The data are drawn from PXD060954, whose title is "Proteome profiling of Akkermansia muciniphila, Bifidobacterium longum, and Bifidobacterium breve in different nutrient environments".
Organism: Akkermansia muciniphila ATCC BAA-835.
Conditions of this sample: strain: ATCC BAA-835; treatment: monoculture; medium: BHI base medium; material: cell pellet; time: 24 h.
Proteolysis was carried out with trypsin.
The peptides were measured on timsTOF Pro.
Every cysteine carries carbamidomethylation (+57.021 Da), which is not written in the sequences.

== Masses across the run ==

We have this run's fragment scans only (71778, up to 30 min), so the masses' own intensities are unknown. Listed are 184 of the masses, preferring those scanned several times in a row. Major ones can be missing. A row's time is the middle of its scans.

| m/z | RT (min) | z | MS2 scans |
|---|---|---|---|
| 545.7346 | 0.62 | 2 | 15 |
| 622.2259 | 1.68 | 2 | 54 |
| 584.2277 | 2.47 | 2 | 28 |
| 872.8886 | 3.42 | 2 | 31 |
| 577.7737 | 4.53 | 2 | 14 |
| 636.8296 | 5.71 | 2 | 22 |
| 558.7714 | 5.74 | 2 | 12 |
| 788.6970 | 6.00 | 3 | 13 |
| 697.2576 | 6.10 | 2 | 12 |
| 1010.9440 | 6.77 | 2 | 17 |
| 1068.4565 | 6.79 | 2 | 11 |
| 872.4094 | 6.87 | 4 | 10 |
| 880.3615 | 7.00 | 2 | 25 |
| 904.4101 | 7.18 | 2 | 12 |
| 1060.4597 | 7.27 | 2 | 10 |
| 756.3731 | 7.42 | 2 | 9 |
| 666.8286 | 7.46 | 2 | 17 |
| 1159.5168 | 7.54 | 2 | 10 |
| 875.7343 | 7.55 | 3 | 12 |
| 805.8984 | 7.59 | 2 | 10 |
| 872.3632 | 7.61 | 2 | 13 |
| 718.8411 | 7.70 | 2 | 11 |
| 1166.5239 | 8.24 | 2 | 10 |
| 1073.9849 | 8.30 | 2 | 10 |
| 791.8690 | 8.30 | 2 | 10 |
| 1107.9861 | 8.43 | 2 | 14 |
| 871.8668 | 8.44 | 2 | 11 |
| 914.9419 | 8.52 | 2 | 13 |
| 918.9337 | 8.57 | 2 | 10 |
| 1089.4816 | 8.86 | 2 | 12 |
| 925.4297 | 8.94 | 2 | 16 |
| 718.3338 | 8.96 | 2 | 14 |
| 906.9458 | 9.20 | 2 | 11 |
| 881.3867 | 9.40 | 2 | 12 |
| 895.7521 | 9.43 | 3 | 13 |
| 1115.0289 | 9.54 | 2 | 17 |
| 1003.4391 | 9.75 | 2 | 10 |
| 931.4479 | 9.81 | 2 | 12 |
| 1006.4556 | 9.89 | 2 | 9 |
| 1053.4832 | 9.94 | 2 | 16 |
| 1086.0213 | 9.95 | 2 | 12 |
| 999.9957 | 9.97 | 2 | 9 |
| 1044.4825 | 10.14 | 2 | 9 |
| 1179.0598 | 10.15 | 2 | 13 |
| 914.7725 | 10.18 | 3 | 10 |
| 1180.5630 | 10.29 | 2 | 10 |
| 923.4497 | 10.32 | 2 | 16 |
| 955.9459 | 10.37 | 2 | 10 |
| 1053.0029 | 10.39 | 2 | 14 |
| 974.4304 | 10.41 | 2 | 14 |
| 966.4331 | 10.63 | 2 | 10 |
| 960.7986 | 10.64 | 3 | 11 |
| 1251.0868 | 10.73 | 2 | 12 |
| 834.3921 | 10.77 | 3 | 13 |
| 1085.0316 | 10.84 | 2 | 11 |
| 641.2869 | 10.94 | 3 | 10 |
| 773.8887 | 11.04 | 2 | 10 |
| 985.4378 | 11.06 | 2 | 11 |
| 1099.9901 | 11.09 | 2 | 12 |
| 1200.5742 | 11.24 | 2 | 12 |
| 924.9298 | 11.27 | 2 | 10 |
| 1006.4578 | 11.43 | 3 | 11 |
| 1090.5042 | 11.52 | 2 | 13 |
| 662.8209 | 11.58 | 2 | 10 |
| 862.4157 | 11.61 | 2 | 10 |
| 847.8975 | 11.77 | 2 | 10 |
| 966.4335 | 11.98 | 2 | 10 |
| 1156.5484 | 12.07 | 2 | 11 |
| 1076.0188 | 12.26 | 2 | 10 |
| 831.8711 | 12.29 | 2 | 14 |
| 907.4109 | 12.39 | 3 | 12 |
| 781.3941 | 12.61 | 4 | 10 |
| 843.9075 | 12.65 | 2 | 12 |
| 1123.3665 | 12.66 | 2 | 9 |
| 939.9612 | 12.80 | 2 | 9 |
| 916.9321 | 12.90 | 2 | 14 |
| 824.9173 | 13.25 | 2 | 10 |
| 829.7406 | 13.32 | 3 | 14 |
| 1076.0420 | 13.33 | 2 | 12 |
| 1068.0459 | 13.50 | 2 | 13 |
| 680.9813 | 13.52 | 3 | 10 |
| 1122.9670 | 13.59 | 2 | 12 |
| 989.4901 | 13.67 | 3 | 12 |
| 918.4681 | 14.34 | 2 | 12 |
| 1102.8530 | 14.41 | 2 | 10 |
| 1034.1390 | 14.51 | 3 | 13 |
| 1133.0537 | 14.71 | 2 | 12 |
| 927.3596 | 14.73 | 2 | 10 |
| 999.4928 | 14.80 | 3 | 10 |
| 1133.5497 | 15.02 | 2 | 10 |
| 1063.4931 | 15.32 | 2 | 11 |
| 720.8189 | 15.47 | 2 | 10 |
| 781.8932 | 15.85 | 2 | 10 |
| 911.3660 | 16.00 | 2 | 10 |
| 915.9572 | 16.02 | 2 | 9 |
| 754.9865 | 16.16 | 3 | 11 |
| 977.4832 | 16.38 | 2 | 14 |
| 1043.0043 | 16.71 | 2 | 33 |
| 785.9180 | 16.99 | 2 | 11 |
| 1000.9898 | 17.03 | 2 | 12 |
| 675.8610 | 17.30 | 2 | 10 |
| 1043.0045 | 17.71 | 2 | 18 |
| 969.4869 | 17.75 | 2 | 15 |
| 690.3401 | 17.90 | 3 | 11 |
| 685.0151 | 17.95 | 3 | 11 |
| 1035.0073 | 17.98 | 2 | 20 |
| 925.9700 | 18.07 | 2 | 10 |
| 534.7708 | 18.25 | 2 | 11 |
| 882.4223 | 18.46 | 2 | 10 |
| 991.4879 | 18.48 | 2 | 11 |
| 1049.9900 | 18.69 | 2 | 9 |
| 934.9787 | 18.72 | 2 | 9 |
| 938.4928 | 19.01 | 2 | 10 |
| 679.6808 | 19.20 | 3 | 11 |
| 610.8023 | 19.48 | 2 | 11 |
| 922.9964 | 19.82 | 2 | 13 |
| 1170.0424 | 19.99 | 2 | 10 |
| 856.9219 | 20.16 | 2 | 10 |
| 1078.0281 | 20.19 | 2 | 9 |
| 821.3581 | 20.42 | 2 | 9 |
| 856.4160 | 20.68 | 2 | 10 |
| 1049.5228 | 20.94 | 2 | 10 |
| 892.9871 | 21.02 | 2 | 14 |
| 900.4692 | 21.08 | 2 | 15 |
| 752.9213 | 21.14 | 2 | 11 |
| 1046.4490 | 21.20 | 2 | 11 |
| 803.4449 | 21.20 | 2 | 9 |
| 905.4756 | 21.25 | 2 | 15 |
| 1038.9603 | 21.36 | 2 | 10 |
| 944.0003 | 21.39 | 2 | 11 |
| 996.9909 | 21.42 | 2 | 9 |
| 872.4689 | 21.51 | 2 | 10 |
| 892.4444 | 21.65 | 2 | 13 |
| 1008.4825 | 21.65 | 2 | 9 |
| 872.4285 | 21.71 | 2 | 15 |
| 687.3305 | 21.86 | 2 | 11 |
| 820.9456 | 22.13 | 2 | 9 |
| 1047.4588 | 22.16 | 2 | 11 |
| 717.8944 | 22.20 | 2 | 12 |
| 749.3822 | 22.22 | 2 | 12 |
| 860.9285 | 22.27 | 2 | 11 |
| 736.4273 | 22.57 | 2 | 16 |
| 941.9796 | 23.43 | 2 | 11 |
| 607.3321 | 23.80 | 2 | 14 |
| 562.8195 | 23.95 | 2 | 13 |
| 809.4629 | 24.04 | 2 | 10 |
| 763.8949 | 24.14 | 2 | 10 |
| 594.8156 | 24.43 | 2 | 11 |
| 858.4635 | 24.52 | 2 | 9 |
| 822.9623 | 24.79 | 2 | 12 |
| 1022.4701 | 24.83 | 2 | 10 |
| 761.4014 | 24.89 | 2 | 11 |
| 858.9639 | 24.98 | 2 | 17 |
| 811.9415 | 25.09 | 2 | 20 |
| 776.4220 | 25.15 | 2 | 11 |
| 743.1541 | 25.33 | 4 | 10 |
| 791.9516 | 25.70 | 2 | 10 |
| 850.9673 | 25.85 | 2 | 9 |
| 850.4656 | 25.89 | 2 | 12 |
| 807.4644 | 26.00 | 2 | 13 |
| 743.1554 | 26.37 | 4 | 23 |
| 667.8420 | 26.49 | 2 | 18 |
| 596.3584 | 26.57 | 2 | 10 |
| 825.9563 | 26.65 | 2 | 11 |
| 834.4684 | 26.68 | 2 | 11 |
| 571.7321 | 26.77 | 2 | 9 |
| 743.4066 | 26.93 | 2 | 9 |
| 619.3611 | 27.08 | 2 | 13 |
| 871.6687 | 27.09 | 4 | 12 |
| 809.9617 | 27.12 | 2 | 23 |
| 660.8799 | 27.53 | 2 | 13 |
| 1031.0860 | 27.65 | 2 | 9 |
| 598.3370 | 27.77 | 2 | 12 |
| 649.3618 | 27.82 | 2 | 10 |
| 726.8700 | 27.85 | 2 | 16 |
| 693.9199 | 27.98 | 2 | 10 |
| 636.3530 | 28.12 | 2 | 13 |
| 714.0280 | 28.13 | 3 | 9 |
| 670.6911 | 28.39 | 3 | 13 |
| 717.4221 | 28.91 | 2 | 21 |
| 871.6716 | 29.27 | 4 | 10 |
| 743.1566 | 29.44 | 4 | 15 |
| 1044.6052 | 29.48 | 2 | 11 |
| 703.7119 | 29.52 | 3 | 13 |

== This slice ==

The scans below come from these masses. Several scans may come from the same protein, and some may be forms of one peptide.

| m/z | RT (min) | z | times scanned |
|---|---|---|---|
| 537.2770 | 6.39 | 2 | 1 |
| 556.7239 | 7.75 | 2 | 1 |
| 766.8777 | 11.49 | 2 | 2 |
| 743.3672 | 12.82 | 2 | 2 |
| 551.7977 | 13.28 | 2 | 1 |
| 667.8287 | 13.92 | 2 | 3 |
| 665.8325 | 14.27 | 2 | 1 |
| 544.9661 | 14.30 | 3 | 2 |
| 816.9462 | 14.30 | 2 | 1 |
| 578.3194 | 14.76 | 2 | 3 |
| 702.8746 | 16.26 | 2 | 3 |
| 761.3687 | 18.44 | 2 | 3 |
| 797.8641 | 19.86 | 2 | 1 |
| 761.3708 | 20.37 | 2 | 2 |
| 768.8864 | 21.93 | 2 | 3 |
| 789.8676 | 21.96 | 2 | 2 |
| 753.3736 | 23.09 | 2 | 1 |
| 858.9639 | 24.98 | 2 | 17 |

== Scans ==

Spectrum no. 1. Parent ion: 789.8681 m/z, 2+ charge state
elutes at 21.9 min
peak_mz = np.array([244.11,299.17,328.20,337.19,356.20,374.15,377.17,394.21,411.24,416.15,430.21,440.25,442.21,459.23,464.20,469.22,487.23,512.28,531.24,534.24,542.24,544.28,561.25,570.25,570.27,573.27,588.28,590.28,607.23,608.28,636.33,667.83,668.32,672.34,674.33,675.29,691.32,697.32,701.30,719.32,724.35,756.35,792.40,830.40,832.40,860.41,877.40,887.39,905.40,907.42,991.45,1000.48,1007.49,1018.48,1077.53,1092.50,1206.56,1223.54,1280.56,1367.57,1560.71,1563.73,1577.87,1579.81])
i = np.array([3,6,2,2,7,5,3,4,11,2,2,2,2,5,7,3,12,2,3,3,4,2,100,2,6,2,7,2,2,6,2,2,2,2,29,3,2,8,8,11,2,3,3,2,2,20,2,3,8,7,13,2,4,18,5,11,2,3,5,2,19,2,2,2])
Matched peaks:
y3 +DDK	377.17
y4 +S	464.20
y5 +P	561.25
y6 +L	674.33
y7 +W	860.41
y8 +M	991.45
y9 +T	1092.50
y10 +M	1223.54
y11 +G	1280.56
y12²⁺ +L	697.32
b4	299.17
b5 +G	356.20
b6 +M	487.23
b7 +T	588.28
b8 +M	719.32
b9 +W	905.40
b10 +L	1018.48
b6-H2O	469.22
b7-H2O	570.27
b8-H2O	701.30
b9-H2O	887.39
b10-H2O	1000.48
a5	328.20
a6	459.23
a8	691.32
a9	877.40
Leading candidate: GGALGMTMWLPSDDK (99%)
Protein: ATP-dependent zinc metalloprotease FtsH (ftsH, B2UMY1)
Apparently also in the isolation window: MLQEAVDALFDNGR (2+), giving b5 573.27, b6 672.34, y7 792.40, y8 907.42, y10 1077.53

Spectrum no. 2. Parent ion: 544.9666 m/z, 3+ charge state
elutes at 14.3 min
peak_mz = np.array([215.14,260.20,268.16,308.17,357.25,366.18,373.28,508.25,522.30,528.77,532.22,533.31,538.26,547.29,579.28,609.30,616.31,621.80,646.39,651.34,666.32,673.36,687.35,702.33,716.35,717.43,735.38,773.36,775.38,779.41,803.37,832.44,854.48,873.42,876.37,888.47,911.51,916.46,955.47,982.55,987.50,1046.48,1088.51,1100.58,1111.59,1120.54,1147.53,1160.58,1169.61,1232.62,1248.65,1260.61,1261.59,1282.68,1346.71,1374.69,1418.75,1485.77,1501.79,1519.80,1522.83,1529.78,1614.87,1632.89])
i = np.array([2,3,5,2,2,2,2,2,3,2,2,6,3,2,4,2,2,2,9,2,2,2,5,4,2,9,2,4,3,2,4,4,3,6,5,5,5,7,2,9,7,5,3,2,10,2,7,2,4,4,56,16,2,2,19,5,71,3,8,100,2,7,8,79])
Matched peaks:
y2 +LK	260.20
y3 +L	373.28
y4 +C	533.31
y5 +I	646.39
y6 +A	717.43
y7 +H	854.48
y8 +G	911.51
y9 +A	982.55
y10 +E	1111.59
y11 +H	1248.65
y13 +AV	1418.75
y14 +T	1519.80
b2 +IT	215.14
b5 +AVH	522.30
b6 +E	651.34
b8 +AG	779.41
b9 +H	916.46
b10 +A	987.50
b11 +I	1100.58
b12 +C	1260.61
b13²⁺ +L	687.35
y10-H2O²⁺	547.29
y11-NH3²⁺	616.31
y14-H2O	1501.79
b3-H2O	268.16
b12-H2O²⁺	621.80
a9	888.47
a12	1232.62
prec	1632.89
int AVH	308.17
int VHE	366.18
Leading candidate: ITAVHEAGHAICLLK (99%)
Protein: ATP-dependent zinc metalloprotease FtsH (ftsH, B2UMY1)

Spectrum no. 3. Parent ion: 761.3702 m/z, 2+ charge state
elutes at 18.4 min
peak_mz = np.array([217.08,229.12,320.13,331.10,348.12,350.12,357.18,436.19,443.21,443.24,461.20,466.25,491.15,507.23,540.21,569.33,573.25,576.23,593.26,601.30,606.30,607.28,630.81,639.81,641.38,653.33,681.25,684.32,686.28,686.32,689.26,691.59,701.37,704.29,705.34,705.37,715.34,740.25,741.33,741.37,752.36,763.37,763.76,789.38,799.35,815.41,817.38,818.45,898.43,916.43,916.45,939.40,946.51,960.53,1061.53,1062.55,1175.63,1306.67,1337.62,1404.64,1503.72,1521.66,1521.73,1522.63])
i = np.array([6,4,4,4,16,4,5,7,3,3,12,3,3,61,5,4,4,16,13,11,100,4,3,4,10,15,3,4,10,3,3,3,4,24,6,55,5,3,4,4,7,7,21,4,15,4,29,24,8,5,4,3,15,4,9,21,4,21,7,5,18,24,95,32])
Matched peaks:
y4	436.19
y5 +A	507.23
y6 +V	606.30
y7 +V	705.37
y8 +L	818.45
y9 +Q	946.51
y10 +D	1061.53
y12²⁺ +ML	653.33
b2 +SE	217.08
b3 +M	348.12
b4 +L	461.20
b5 +D	576.23
b6 +Q	704.29
b7 +L	817.38
b8 +V	916.45
y5-CH4SO	443.24
y7-CH4SO	641.38
b6-H2O	686.28
b7-H2O	799.35
b8-H2O	898.43
a3	320.13
a7	789.38
prec-H2O²⁺	752.36
prec	1521.73
int LD	229.12
int LDQ	357.18
Leading candidate: SEMLDQLVVAM[Oxidation]GGR (99%)
Protein: ATP-dependent zinc metalloprotease FtsH (ftsH, B2UMY1)

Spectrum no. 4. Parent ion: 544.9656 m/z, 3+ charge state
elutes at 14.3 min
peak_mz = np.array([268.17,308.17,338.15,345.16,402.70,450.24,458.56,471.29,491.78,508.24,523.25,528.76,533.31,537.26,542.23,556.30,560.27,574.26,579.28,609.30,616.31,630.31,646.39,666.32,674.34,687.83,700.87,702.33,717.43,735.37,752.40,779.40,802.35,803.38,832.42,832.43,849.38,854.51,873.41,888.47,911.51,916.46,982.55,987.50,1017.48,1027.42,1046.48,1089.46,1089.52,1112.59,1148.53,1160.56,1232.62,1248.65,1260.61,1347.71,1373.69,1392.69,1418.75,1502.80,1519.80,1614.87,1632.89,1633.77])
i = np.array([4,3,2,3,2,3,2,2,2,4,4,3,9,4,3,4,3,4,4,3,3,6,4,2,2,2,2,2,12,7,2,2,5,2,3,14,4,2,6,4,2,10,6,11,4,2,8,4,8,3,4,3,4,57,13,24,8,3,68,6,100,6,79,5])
The same precursor as scan 2 and at about the same time. Shared peaks include scan 2's y4, y5, y6, y8, y9, y11, y13 and y14.
Matched peaks:
y4	533.31
y5 +I	646.39
y6 +A	717.43
y8 +GH	911.51
y9 +A	982.55
y9²⁺	491.78
y10²⁺ +E	556.30
y11 +H	1248.65
y12 +V	1347.71
y13 +A	1418.75
y14 +T	1519.80
b8	779.40
b9 +H	916.46
b10 +A	987.50
b12 +IC	1260.61
b13 +L	1373.69
y11-NH3²⁺	616.31
y13-H2O²⁺	700.87
b3-H2O	268.17
a9	888.47
a12	1232.62
prec	1632.89
int AVH	308.17
int HEA	338.15
int AIC	345.16
Leading candidate: ITAVHEAGHAICLLK (99%)
Protein: ATP-dependent zinc metalloprotease FtsH (ftsH, B2UMY1)

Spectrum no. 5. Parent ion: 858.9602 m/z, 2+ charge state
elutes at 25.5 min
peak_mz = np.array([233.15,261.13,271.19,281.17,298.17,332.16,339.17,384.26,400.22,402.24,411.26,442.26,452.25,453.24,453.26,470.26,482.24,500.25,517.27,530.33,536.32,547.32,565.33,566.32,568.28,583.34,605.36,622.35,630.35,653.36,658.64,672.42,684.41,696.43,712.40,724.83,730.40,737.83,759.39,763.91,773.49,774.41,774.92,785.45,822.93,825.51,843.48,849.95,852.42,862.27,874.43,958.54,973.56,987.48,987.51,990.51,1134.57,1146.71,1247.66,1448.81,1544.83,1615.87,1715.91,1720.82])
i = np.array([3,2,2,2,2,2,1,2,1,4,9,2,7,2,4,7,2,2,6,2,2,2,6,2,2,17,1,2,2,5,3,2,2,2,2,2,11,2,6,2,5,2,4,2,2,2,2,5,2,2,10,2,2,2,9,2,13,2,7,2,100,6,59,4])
Matched peaks:
y4	402.24
y5 +D	517.27
y6 +I	630.35
y7 +E	759.39
y8 +D	874.43
y9 +I	987.51
y10 +F	1134.57
y11 +I	1247.66
y14 +PSL	1544.83
y15 +A	1615.87
b5	470.26
b6 +I	583.34
b7 +F	730.40
b8 +I	843.48
b9 +D	958.54
y5-NH3	500.25
y14-H2O²⁺	763.91
b4-H2O	339.17
b5-H2O	452.25
b6-H2O	565.33
b7-H2O	712.40
prec-H2O²⁺	849.95
int PSLI	411.26
Leading candidate: TAPSLIFIDEIDAVGR (99%)
Protein: ATP-dependent zinc metalloprotease FtsH (ftsH, B2UMY1)

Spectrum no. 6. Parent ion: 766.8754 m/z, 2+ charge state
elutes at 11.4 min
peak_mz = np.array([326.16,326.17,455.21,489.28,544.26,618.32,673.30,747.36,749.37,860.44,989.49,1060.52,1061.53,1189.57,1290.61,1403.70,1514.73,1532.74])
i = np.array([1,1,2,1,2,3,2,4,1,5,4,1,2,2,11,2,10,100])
Matched peaks:
y4	489.28
y5 +E	618.32
y6 +E	747.36
y7 +L	860.44
y8 +E	989.49
y9 +A	1060.52
y10 +E	1189.57
y11 +T	1290.61
y12 +I	1403.70
b5	544.26
b6 +E	673.30
b3-H2O	326.17
b4-H2O	455.21
prec	1532.74
Leading candidate: EITEAELEEARDK (99%)
Protein: ATP-dependent zinc metalloprotease FtsH (ftsH, B2UMY1)

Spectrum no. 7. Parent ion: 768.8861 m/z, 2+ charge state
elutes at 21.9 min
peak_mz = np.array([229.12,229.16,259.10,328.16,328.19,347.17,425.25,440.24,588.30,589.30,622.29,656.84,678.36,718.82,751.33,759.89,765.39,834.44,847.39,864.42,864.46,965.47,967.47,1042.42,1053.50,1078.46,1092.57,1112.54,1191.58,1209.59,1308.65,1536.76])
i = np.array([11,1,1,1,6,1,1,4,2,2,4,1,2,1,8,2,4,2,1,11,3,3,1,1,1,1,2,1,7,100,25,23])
Matched peaks:
y5	622.29
y6 +E	751.33
y7 +L	864.42
y8 +T	965.47
y9 +F	1112.54
y10 +P	1209.59
y11 +V	1308.65
b2 +VE	229.12
b3 +V	328.19
y7-NH3	847.39
y10-H2O	1191.58
prec	1536.76
int PFTLE	588.30
Leading candidate: VEVPFTLEFQGDR (99%)
Protein: ATP-dependent zinc metalloprotease FtsH (ftsH, B2UMY1)
Apparently also in the isolation window: NGAGFDIVSGGELFR (2+), giving y6 678.36, y7 765.39, y8 864.46, y10 1092.57

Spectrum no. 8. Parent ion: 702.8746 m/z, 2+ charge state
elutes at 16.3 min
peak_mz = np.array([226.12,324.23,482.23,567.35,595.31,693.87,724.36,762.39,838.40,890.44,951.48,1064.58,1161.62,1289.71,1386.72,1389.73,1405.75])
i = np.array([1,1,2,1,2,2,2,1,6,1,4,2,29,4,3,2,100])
Matched peaks:
y4	482.23
y5 +L	595.31
y6 +E	724.36
y7 +N	838.40
y8 +L	951.48
y9 +L	1064.58
y10 +P	1161.62
y11 +K	1289.71
b5	567.35
b2-H2O	226.12
prec-H2O²⁺	693.87
int PLL	324.23
Leading candidate: DKPLLNELSGYR (99%)
Protein: ATP-dependent zinc metalloprotease FtsH (ftsH, B2UMY1)

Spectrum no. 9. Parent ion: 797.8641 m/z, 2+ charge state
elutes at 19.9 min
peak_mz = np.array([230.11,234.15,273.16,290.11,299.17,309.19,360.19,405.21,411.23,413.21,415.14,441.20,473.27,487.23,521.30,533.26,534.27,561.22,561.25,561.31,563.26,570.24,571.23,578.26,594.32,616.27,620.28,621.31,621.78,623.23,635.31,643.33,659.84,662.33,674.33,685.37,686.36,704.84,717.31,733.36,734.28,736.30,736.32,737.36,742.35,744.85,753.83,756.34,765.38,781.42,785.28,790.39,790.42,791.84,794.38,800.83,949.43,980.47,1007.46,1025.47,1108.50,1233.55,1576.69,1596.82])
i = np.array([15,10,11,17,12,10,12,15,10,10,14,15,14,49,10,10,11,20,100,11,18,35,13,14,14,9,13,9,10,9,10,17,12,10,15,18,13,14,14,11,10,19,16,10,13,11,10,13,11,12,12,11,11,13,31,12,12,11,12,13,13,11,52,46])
Relative to scan 1, the neutral mass is about 15.99 Da heavier. Shared peaks include that scan's b4, b6, y5 and y6. Moved by the same mass: scan 1's y8 to 1007.46, y9 to 1108.50.
Matched peaks:
y5	561.25
y6 +L	674.33
y8 +M[Oxidation]W	1007.46
y9 +T	1108.50
y10²⁺ +M	620.28
b4	299.17
b6 +GM	487.23
b8-H2O	717.31
int LPSD	413.21
int PSDD	415.14
Leading candidate: GGALGMTM[Oxidation]WLPSDDK (90%)
Protein: ATP-dependent zinc metalloprotease FtsH (ftsH, B2UMY1)

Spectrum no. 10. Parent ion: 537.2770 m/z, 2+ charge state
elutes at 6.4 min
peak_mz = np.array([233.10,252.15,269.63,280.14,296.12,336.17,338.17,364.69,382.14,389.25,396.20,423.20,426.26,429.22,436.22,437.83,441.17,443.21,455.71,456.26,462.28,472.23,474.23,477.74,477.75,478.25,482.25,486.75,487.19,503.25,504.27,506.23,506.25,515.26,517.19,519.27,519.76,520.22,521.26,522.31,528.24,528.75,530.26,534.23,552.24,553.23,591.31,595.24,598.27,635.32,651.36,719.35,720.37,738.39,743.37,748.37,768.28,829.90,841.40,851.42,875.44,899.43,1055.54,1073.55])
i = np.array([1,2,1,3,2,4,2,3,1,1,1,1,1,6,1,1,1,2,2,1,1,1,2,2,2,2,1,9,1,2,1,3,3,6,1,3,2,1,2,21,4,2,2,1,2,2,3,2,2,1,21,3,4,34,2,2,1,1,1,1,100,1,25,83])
Matched peaks:
y4	522.31
y5 +E	651.36
y6 +S	738.39
y7 +H	875.44
y8²⁺ +P	486.75
b3 +TPH	336.17
b4 +S	423.20
b5 +E	552.24
b8 +PLH	899.43
y6-H2O	720.37
y7-H2O²⁺	429.22
y8-H2O²⁺	477.75
b5-H2O	534.23
prec	1073.55
Leading candidate: TPHSEPLHR (99%)
Protein: ATP-dependent zinc metalloprotease FtsH (ftsH, B2UMY1)

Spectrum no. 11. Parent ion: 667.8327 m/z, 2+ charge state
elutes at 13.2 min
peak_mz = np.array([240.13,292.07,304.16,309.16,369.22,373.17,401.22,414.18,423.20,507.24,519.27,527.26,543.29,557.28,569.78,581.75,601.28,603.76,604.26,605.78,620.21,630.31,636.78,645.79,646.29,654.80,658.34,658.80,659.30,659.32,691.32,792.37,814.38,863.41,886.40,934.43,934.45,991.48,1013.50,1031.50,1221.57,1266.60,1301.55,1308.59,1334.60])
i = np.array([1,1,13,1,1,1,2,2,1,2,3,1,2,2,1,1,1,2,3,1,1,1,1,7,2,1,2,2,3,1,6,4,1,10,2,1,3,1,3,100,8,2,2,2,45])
Matched peaks:
y5	519.27
y7 +GD	691.32
y8 +T	792.37
y9 +A	863.41
y10 +A	934.45
y11 +P	1031.50
y12 +W[Trp->Kynurenin]	1221.57
b2 +IW[Trp->Kynurenin]	304.16
b3 +P	401.22
b5 +AA	543.29
y9-H2O²⁺	423.20
prec-NH3²⁺	659.32
int PAA	240.13
int DASV	373.17
Leading candidate: IW[Trp->Kynurenin]PAATGDASVDK (90%)
Protein: ATP-dependent zinc metalloprotease FtsH (ftsH, B2UMY1)

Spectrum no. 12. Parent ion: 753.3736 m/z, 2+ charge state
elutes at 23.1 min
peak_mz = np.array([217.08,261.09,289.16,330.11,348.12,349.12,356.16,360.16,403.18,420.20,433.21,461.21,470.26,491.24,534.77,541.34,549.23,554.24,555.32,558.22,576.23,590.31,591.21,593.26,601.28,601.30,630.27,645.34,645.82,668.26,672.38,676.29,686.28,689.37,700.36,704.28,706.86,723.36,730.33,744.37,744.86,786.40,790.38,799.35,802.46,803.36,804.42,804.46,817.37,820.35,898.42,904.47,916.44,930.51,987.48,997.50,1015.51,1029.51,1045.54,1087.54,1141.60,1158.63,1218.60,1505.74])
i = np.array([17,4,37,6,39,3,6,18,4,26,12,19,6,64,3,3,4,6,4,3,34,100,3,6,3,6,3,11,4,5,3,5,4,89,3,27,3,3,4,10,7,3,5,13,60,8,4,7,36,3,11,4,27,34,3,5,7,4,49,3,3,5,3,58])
Against scan 3, this peptide measures about 15.99 Da lighter. The peaks in common include that scan's b2, b3, b4, b5, b6, b7 and b8. Moved by the same mass: that scan's y4 to 420.20, y5 to 491.24, y6 to 590.31, y7 to 689.37, y8 to 802.46.
Matched peaks:
y3 +GGR	289.16
y4 +M	420.20
y5 +A	491.24
y6 +V	590.31
y7 +V	689.37
y8 +L	802.46
y9 +Q	930.51
y10 +D	1045.54
y11 +L	1158.63
y12²⁺ +M	645.34
b2 +SE	217.08
b3 +M	348.12
b4 +L	461.21
b5 +D	576.23
b6 +Q	704.28
b7 +L	817.37
b8 +V	916.44
b9 +V	1015.51
y4-NH3	403.18
y11-NH3	1141.60
b3-H2O	330.11
b5-H2O	558.22
b6-H2O	686.28
b8-H2O	898.42
b9-H2O	997.50
a4	433.21
a6	676.29
prec-H2O²⁺	744.37
prec-NH3²⁺	744.86
prec	1505.74
int EM	261.09
int MLD	360.16
int LDQL	470.26
Leading candidate: SEMLDQLVVAMGGR (99%)
Protein: ATP-dependent zinc metalloprotease FtsH (ftsH, B2UMY1)

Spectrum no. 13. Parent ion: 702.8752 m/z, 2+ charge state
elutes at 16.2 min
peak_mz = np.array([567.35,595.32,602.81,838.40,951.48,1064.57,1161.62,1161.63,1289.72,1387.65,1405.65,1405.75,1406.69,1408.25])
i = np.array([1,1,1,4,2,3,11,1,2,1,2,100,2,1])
Same precursor as scan 8 and at about the same time. Shared peaks include that scan's b5, y5, y7, y8, y9, y10 and y11.
Matched peaks:
y5	595.32
y7 +NE	838.40
y8 +L	951.48
y9 +L	1064.57
y10 +P	1161.62
y11 +K	1289.72
b5	567.35
Leading candidate: DKPLLNELSGYR (99%)
Protein: ATP-dependent zinc metalloprotease FtsH (ftsH, B2UMY1)

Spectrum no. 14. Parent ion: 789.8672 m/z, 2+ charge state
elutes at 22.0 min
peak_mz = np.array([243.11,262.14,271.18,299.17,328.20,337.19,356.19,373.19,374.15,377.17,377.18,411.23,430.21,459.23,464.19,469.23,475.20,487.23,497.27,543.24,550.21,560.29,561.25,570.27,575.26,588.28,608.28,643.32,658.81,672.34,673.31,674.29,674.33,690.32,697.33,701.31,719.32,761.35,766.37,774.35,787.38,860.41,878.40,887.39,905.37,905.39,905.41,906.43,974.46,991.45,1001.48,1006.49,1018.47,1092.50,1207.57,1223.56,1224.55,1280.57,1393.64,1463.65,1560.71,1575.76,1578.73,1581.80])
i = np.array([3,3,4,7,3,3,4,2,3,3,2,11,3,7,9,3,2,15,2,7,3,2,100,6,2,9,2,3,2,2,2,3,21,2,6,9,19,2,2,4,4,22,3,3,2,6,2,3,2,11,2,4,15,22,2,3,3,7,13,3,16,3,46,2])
Same precursor as scan 1 and at about the same time. Shared peaks include scan 1's y5, y6, y7, y8, y9, y10, y11 and y12²⁺.
Matched peaks:
y2 +DK	262.14
y3 +D	377.17
y4 +S	464.19
y5 +P	561.25
y6 +L	674.33
y7 +W	860.41
y8 +M	991.45
y9 +T	1092.50
y10 +M	1223.56
y11 +G	1280.57
y12 +L	1393.64
y12²⁺	697.33
y14²⁺ +GA	761.35
b4	299.17
b5 +G	356.19
b6 +M	487.23
b7 +T	588.28
b8 +M	719.32
b9 +W	905.41
b10 +L	1018.47
y5-H2O	543.24
b7-H2O	570.27
b8-H2O	701.31
b9-H2O	887.39
a4	271.18
a5	328.20
a7	560.29
prec	1578.73
int MTMW	550.21
y10 isotope	1224.55
Leading candidate: GGALGMTMWLPSDDK (99%)
Protein: ATP-dependent zinc metalloprotease FtsH (ftsH, B2UMY1)
Apparently also in the isolation window: MLQEAVDALFDNGR (2+), giving b3 373.19, y5 608.28, b6 672.34, y9 1006.49

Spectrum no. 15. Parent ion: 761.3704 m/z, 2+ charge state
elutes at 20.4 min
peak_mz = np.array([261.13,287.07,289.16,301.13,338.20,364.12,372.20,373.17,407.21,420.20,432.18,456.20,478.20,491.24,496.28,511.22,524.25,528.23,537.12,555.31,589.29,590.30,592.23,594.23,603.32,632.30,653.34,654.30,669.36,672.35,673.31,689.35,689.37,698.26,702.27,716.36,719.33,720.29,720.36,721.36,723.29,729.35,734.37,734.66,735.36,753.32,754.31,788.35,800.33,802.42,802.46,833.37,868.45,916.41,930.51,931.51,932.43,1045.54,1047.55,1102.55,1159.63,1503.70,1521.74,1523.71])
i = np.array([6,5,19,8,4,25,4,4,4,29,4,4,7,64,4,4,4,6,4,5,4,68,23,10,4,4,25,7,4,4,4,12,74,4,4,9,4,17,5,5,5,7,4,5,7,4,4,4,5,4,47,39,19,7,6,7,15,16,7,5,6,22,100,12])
Compared with scan 12, this peptide measures about 15.99 Da heavier. The peaks in common include that scan's y3, y4, y5, y6, y7, y8, y9 and y10. Moved by the same mass: that scan's b3 to 364.12, b5 to 592.23, b6 to 720.29, b7 to 833.37, b8 to 932.43.
Matched peaks:
y3 +GGR	289.16
y4 +M	420.20
y5 +A	491.24
y6 +V	590.30
y7 +V	689.37
y8 +L	802.46
y9 +Q	930.51
y10 +D	1045.54
y12²⁺ +M[Oxidation]L	653.34
b3 +SEM[Oxidation]	364.12
b5 +LD	592.23
b6 +Q	720.29
b7 +L	833.37
b8 +V	932.43
b10 +VA	1102.55
y7-NH3	672.35
b5-CH4SO	528.23
b6-H2O	702.27
prec	1521.74
y9 isotope	931.51
Leading candidate: SEM[Oxidation]LDQLVVAMGGR (99%)
Protein: ATP-dependent zinc metalloprotease FtsH (ftsH, B2UMY1)

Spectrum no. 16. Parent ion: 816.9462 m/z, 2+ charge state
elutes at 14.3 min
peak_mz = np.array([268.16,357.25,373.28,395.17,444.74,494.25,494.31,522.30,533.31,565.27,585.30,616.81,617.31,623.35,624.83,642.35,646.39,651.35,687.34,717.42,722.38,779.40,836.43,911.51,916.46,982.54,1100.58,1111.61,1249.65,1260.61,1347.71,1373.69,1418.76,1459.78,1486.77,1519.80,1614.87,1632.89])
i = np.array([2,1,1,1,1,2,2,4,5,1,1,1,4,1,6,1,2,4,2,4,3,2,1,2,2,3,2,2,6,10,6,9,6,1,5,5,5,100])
The same neutral mass as scan 2, in a different charge state and at about the same time. Shared peaks include scan 2's y3, y4, y5, y6, y8, y9, y13 and y14.
Matched peaks:
y3 +LLK	373.28
y4 +C	533.31
y5 +I	646.39
y6 +A	717.42
y8 +GH	911.51
y9 +A	982.54
y11²⁺ +HE	624.83
y12 +V	1347.71
y13 +A	1418.76
y14 +T	1519.80
b5	522.30
b6 +E	651.35
b7 +A	722.38
b8 +G	779.40
b9 +H	916.46
b10²⁺ +A	494.25
b11 +I	1100.58
b12 +C	1260.61
b13 +L	1373.69
b14 +L	1486.77
b3-H2O	268.16
a5	494.31
a6	623.35
prec	1632.89
Leading candidate: ITAVHEAGHAICLLK (99%)
Protein: ATP-dependent zinc metalloprotease FtsH (ftsH, B2UMY1)

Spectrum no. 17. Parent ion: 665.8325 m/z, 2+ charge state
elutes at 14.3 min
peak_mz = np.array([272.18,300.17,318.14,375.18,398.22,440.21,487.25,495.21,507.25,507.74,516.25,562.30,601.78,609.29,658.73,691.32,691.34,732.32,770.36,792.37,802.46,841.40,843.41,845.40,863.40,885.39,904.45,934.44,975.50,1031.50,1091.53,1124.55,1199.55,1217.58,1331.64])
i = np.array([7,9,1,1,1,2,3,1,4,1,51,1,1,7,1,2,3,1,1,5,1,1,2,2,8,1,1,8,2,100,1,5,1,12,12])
Against scan 11, this peptide measures about 4.00 Da lighter. The peaks in common include that scan's y7, y8, y9, y10 and y11. Moved by the same mass: scan 11's b2 to 300.17, y12 to 1217.58.
Matched peaks:
y7	691.32
y8 +T	792.37
y9 +A	863.40
y10 +A	934.44
y11 +P	1031.50
y11²⁺	516.25
y12 +W	1217.58
y12²⁺	609.29
b2 +IW	300.17
y9-H2O	845.40
y11-H2O²⁺	507.25
y11-NH3²⁺	507.74
y12-H2O	1199.55
a2	272.18
Leading candidate: IWPAATGDASVDK (99%)
Protein: ATP-dependent zinc metalloprotease FtsH (ftsH, B2UMY1)

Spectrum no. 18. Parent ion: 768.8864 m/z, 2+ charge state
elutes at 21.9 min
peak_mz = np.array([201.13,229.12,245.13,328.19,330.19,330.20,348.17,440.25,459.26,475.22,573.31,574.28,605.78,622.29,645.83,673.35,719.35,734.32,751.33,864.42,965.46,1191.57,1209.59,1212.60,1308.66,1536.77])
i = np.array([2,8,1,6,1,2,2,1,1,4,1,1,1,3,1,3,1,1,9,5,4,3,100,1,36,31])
Same precursor as scan 7 and at about the same time. Shared peaks include scan 7's b2, b3, y5, y6, y7, y8, y10 and y11.
Matched peaks:
y4	475.22
y5 +F	622.29
y6 +E	751.33
y7 +L	864.42
y8 +T	965.46
y10 +PF	1209.59
y11 +V	1308.66
y12²⁺ +E	719.35
b2 +VE	229.12
b3 +V	328.19
b6 +PFT	673.35
y10-H2O	1191.57
y11-H2O²⁺	645.83
a2	201.13
prec	1536.77
int PF	245.13
int PFTL	459.26
Leading candidate: VEVPFTLEFQGDR (99%)
Protein: ATP-dependent zinc metalloprotease FtsH (ftsH, B2UMY1)

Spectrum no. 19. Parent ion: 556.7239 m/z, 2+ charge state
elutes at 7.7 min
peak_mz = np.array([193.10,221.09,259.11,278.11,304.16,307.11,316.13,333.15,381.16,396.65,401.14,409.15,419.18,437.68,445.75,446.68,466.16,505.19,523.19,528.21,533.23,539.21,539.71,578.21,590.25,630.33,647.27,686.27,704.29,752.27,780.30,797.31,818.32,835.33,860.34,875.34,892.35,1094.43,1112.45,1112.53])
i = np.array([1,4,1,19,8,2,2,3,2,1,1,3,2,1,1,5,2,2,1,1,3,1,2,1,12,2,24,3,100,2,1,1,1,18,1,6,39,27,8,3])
Matched peaks:
y2 +ER	304.16
y3 +D	419.18
y4 +N	533.23
y5 +G	590.25
y6 +G	647.27
y7 +G	704.29
y8 +M	835.33
y9 +G	892.35
y9²⁺	446.68
y10²⁺ +Y	528.21
b2 +GY	221.09
b3 +G	278.11
b4 +M	409.15
b6 +GG	523.19
y9-NH3	875.34
y9-H2O²⁺	437.68
b6-H2O	505.19
a2	193.10
a4	381.16
prec	1112.45
Leading candidate: GYGMGGGNDER (99%)
Protein: ATP-dependent zinc metalloprotease FtsH (ftsH, B2UMY1)

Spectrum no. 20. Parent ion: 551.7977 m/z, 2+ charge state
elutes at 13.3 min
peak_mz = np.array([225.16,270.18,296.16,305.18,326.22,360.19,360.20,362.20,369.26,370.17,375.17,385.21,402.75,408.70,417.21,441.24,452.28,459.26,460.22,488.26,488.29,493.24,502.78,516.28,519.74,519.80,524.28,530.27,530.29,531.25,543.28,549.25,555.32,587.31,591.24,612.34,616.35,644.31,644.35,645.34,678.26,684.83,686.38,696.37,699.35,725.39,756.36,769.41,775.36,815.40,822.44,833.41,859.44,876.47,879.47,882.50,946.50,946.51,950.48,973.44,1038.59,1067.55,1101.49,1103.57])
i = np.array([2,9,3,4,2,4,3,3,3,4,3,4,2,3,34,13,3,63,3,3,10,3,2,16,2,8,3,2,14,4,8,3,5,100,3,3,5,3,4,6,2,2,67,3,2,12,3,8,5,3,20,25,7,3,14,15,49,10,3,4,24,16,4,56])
Matched peaks:
y3 +TGK	305.18
y4 +G	362.20
y5 +P	459.26
y6 +A	530.29
y7 +G	587.31
y8 +V	686.38
y9 +M[Oxidation]	833.41
y10 +L	946.50
b3 +GVL	270.18
b4 +M[Oxidation]	417.21
b5 +V	516.28
b7 +GA	644.35
y5-H2O	441.24
y9-CH4SO	769.41
y9-H2O	815.40
y9-NH3²⁺	408.70
y10-CH4SO	882.50
b5-CH4SO	452.28
a5	488.29
a7	616.35
prec-CH4SO²⁺	519.80
prec-NH3²⁺	543.28
Leading candidate: GVLM[Oxidation]VGAPGTGK (99%)
Protein: ATP-dependent zinc metalloprotease FtsH (ftsH, B2UMY1)

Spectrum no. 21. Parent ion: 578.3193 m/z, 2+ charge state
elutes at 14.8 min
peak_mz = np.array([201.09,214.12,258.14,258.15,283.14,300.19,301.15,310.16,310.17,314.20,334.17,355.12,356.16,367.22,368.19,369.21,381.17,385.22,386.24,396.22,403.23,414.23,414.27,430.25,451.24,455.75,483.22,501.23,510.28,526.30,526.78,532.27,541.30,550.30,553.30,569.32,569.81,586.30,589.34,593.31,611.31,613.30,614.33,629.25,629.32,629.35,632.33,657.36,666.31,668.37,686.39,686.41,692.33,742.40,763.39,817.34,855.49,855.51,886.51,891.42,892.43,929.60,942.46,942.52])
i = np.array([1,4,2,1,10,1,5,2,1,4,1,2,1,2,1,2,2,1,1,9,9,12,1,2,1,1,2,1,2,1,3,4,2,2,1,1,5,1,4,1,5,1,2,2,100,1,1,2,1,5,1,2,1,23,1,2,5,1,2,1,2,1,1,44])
Matched peaks:
y4	403.23
y5 +E	532.27
y6 +P	629.32
y7 +I	742.40
y8 +L	855.49
y9 +S	942.52
b2 +NV	214.12
b3 +S	301.15
b4 +L	414.23
y2-NH3	258.14
y4-H2O	385.22
y6-H2O	611.31
b3-H2O	283.14
b4-H2O	396.22
a4	386.24
prec-H2O²⁺	569.32
prec-NH3²⁺	569.81
int VSL	300.19
int SLI	314.20
Leading candidate: NVSLIPEGAQK (99%)
Protein: ATP-dependent zinc metalloprotease FtsH (ftsH, B2UMY1)

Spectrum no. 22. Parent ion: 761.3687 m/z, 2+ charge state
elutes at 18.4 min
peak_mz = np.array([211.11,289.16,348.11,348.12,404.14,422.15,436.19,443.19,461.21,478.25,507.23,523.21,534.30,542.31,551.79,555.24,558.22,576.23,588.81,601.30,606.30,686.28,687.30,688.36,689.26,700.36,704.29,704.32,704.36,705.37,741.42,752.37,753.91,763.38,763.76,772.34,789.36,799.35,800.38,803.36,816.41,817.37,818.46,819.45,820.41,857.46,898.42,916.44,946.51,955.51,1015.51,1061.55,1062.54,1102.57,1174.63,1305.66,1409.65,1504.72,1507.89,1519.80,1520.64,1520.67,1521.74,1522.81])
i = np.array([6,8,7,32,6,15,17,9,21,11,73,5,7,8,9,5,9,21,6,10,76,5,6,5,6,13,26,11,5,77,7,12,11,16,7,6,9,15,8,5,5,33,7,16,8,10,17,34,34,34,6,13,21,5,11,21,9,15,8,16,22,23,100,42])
Same precursor as scan 3 and at about the same time. The peaks in common include scan 3's b8, y4, y5, y6, y7, y8, y9 and y10.
Matched peaks:
y3 +GGR	289.16
y4 +M[Oxidation]	436.19
y5 +A	507.23
y6 +V	606.30
y7 +V	705.37
y8 +L	818.46
y9 +Q	946.51
y10 +D	1061.55
y11 +L	1174.63
y12 +M	1305.66
b3 +SEM	348.12
b4 +L	461.21
b5 +D	576.23
b6 +Q	704.29
b7 +L	817.37
b8 +V	916.44
b9 +V	1015.51
y6-CH4SO	542.31
y7-NH3	688.36
b4-H2O	443.19
b5-H2O	558.22
b6-H2O	686.28
b7-H2O	799.35
b8-H2O	898.42
prec-H2O²⁺	752.37
prec	1521.74
Leading candidate: SEMLDQLVVAM[Oxidation]GGR (99%)
Protein: ATP-dependent zinc metalloprotease FtsH (ftsH, B2UMY1)

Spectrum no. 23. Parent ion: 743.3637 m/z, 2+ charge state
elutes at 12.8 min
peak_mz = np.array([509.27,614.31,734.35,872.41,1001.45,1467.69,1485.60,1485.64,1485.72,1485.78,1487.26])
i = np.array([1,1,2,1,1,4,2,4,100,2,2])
Matched peaks:
y4	509.27
y7 +SFE	872.41
y8 +E	1001.45
b5	614.31
prec-H2O²⁺	734.35
prec	1485.72
Leading candidate: KENLESFEAQYK (90%)
Protein: ATP-dependent zinc metalloprotease FtsH (ftsH, B2UMY1)

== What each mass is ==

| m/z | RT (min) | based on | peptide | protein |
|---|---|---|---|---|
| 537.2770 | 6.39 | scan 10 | TPHSEPLHR | ftsH |
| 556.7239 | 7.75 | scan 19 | GYGMGGGNDER | ftsH |
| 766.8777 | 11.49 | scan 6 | EITEAELEEARDK | ftsH |
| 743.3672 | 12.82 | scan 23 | KENLESFEAQYK | ftsH |
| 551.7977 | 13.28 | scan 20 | GVLM[Oxidation]VGAPGTGK | ftsH |
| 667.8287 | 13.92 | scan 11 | IW[Trp->Kynurenin]PAATGDASVDK | ftsH |
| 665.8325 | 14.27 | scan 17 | IWPAATGDASVDK | ftsH |
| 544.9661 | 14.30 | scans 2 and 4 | ITAVHEAGHAICLLK | ftsH |
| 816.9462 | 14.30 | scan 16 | ITAVHEAGHAICLLK | ftsH |
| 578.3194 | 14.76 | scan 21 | NVSLIPEGAQK | ftsH |
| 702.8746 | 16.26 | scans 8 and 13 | DKPLLNELSGYR | ftsH |
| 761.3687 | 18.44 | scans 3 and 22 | SEMLDQLVVAM[Oxidation]GGR | ftsH |
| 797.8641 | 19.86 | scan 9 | GGALGMTM[Oxidation]WLPSDDK | ftsH |
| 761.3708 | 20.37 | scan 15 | SEM[Oxidation]LDQLVVAMGGR | ftsH |
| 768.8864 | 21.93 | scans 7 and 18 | VEVPFTLEFQGDR | ftsH |
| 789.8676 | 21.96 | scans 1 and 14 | GGALGMTMWLPSDDK | ftsH |
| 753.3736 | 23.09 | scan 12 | SEMLDQLVVAMGGR | ftsH |
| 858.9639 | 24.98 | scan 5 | TAPSLIFIDEIDAVGR | ftsH |

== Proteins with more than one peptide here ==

- Scans 1, 2, 3, 4, 5, 6, 7, 8, 9, 10, 11, 12, 13, 14, 15, 16, 17, 18, 19, 20, 21, 22 and 23: 13 peptides of ATP-dependent zinc metalloprotease FtsH (ftsH, B2UMY1). These scans cover residues 51-62, 118-129, 142-152, 193-205, 211-223, 328-339, 384-399, 402-412, 520-532, 551-574, 581-595 and 601-614 of its 812 residues.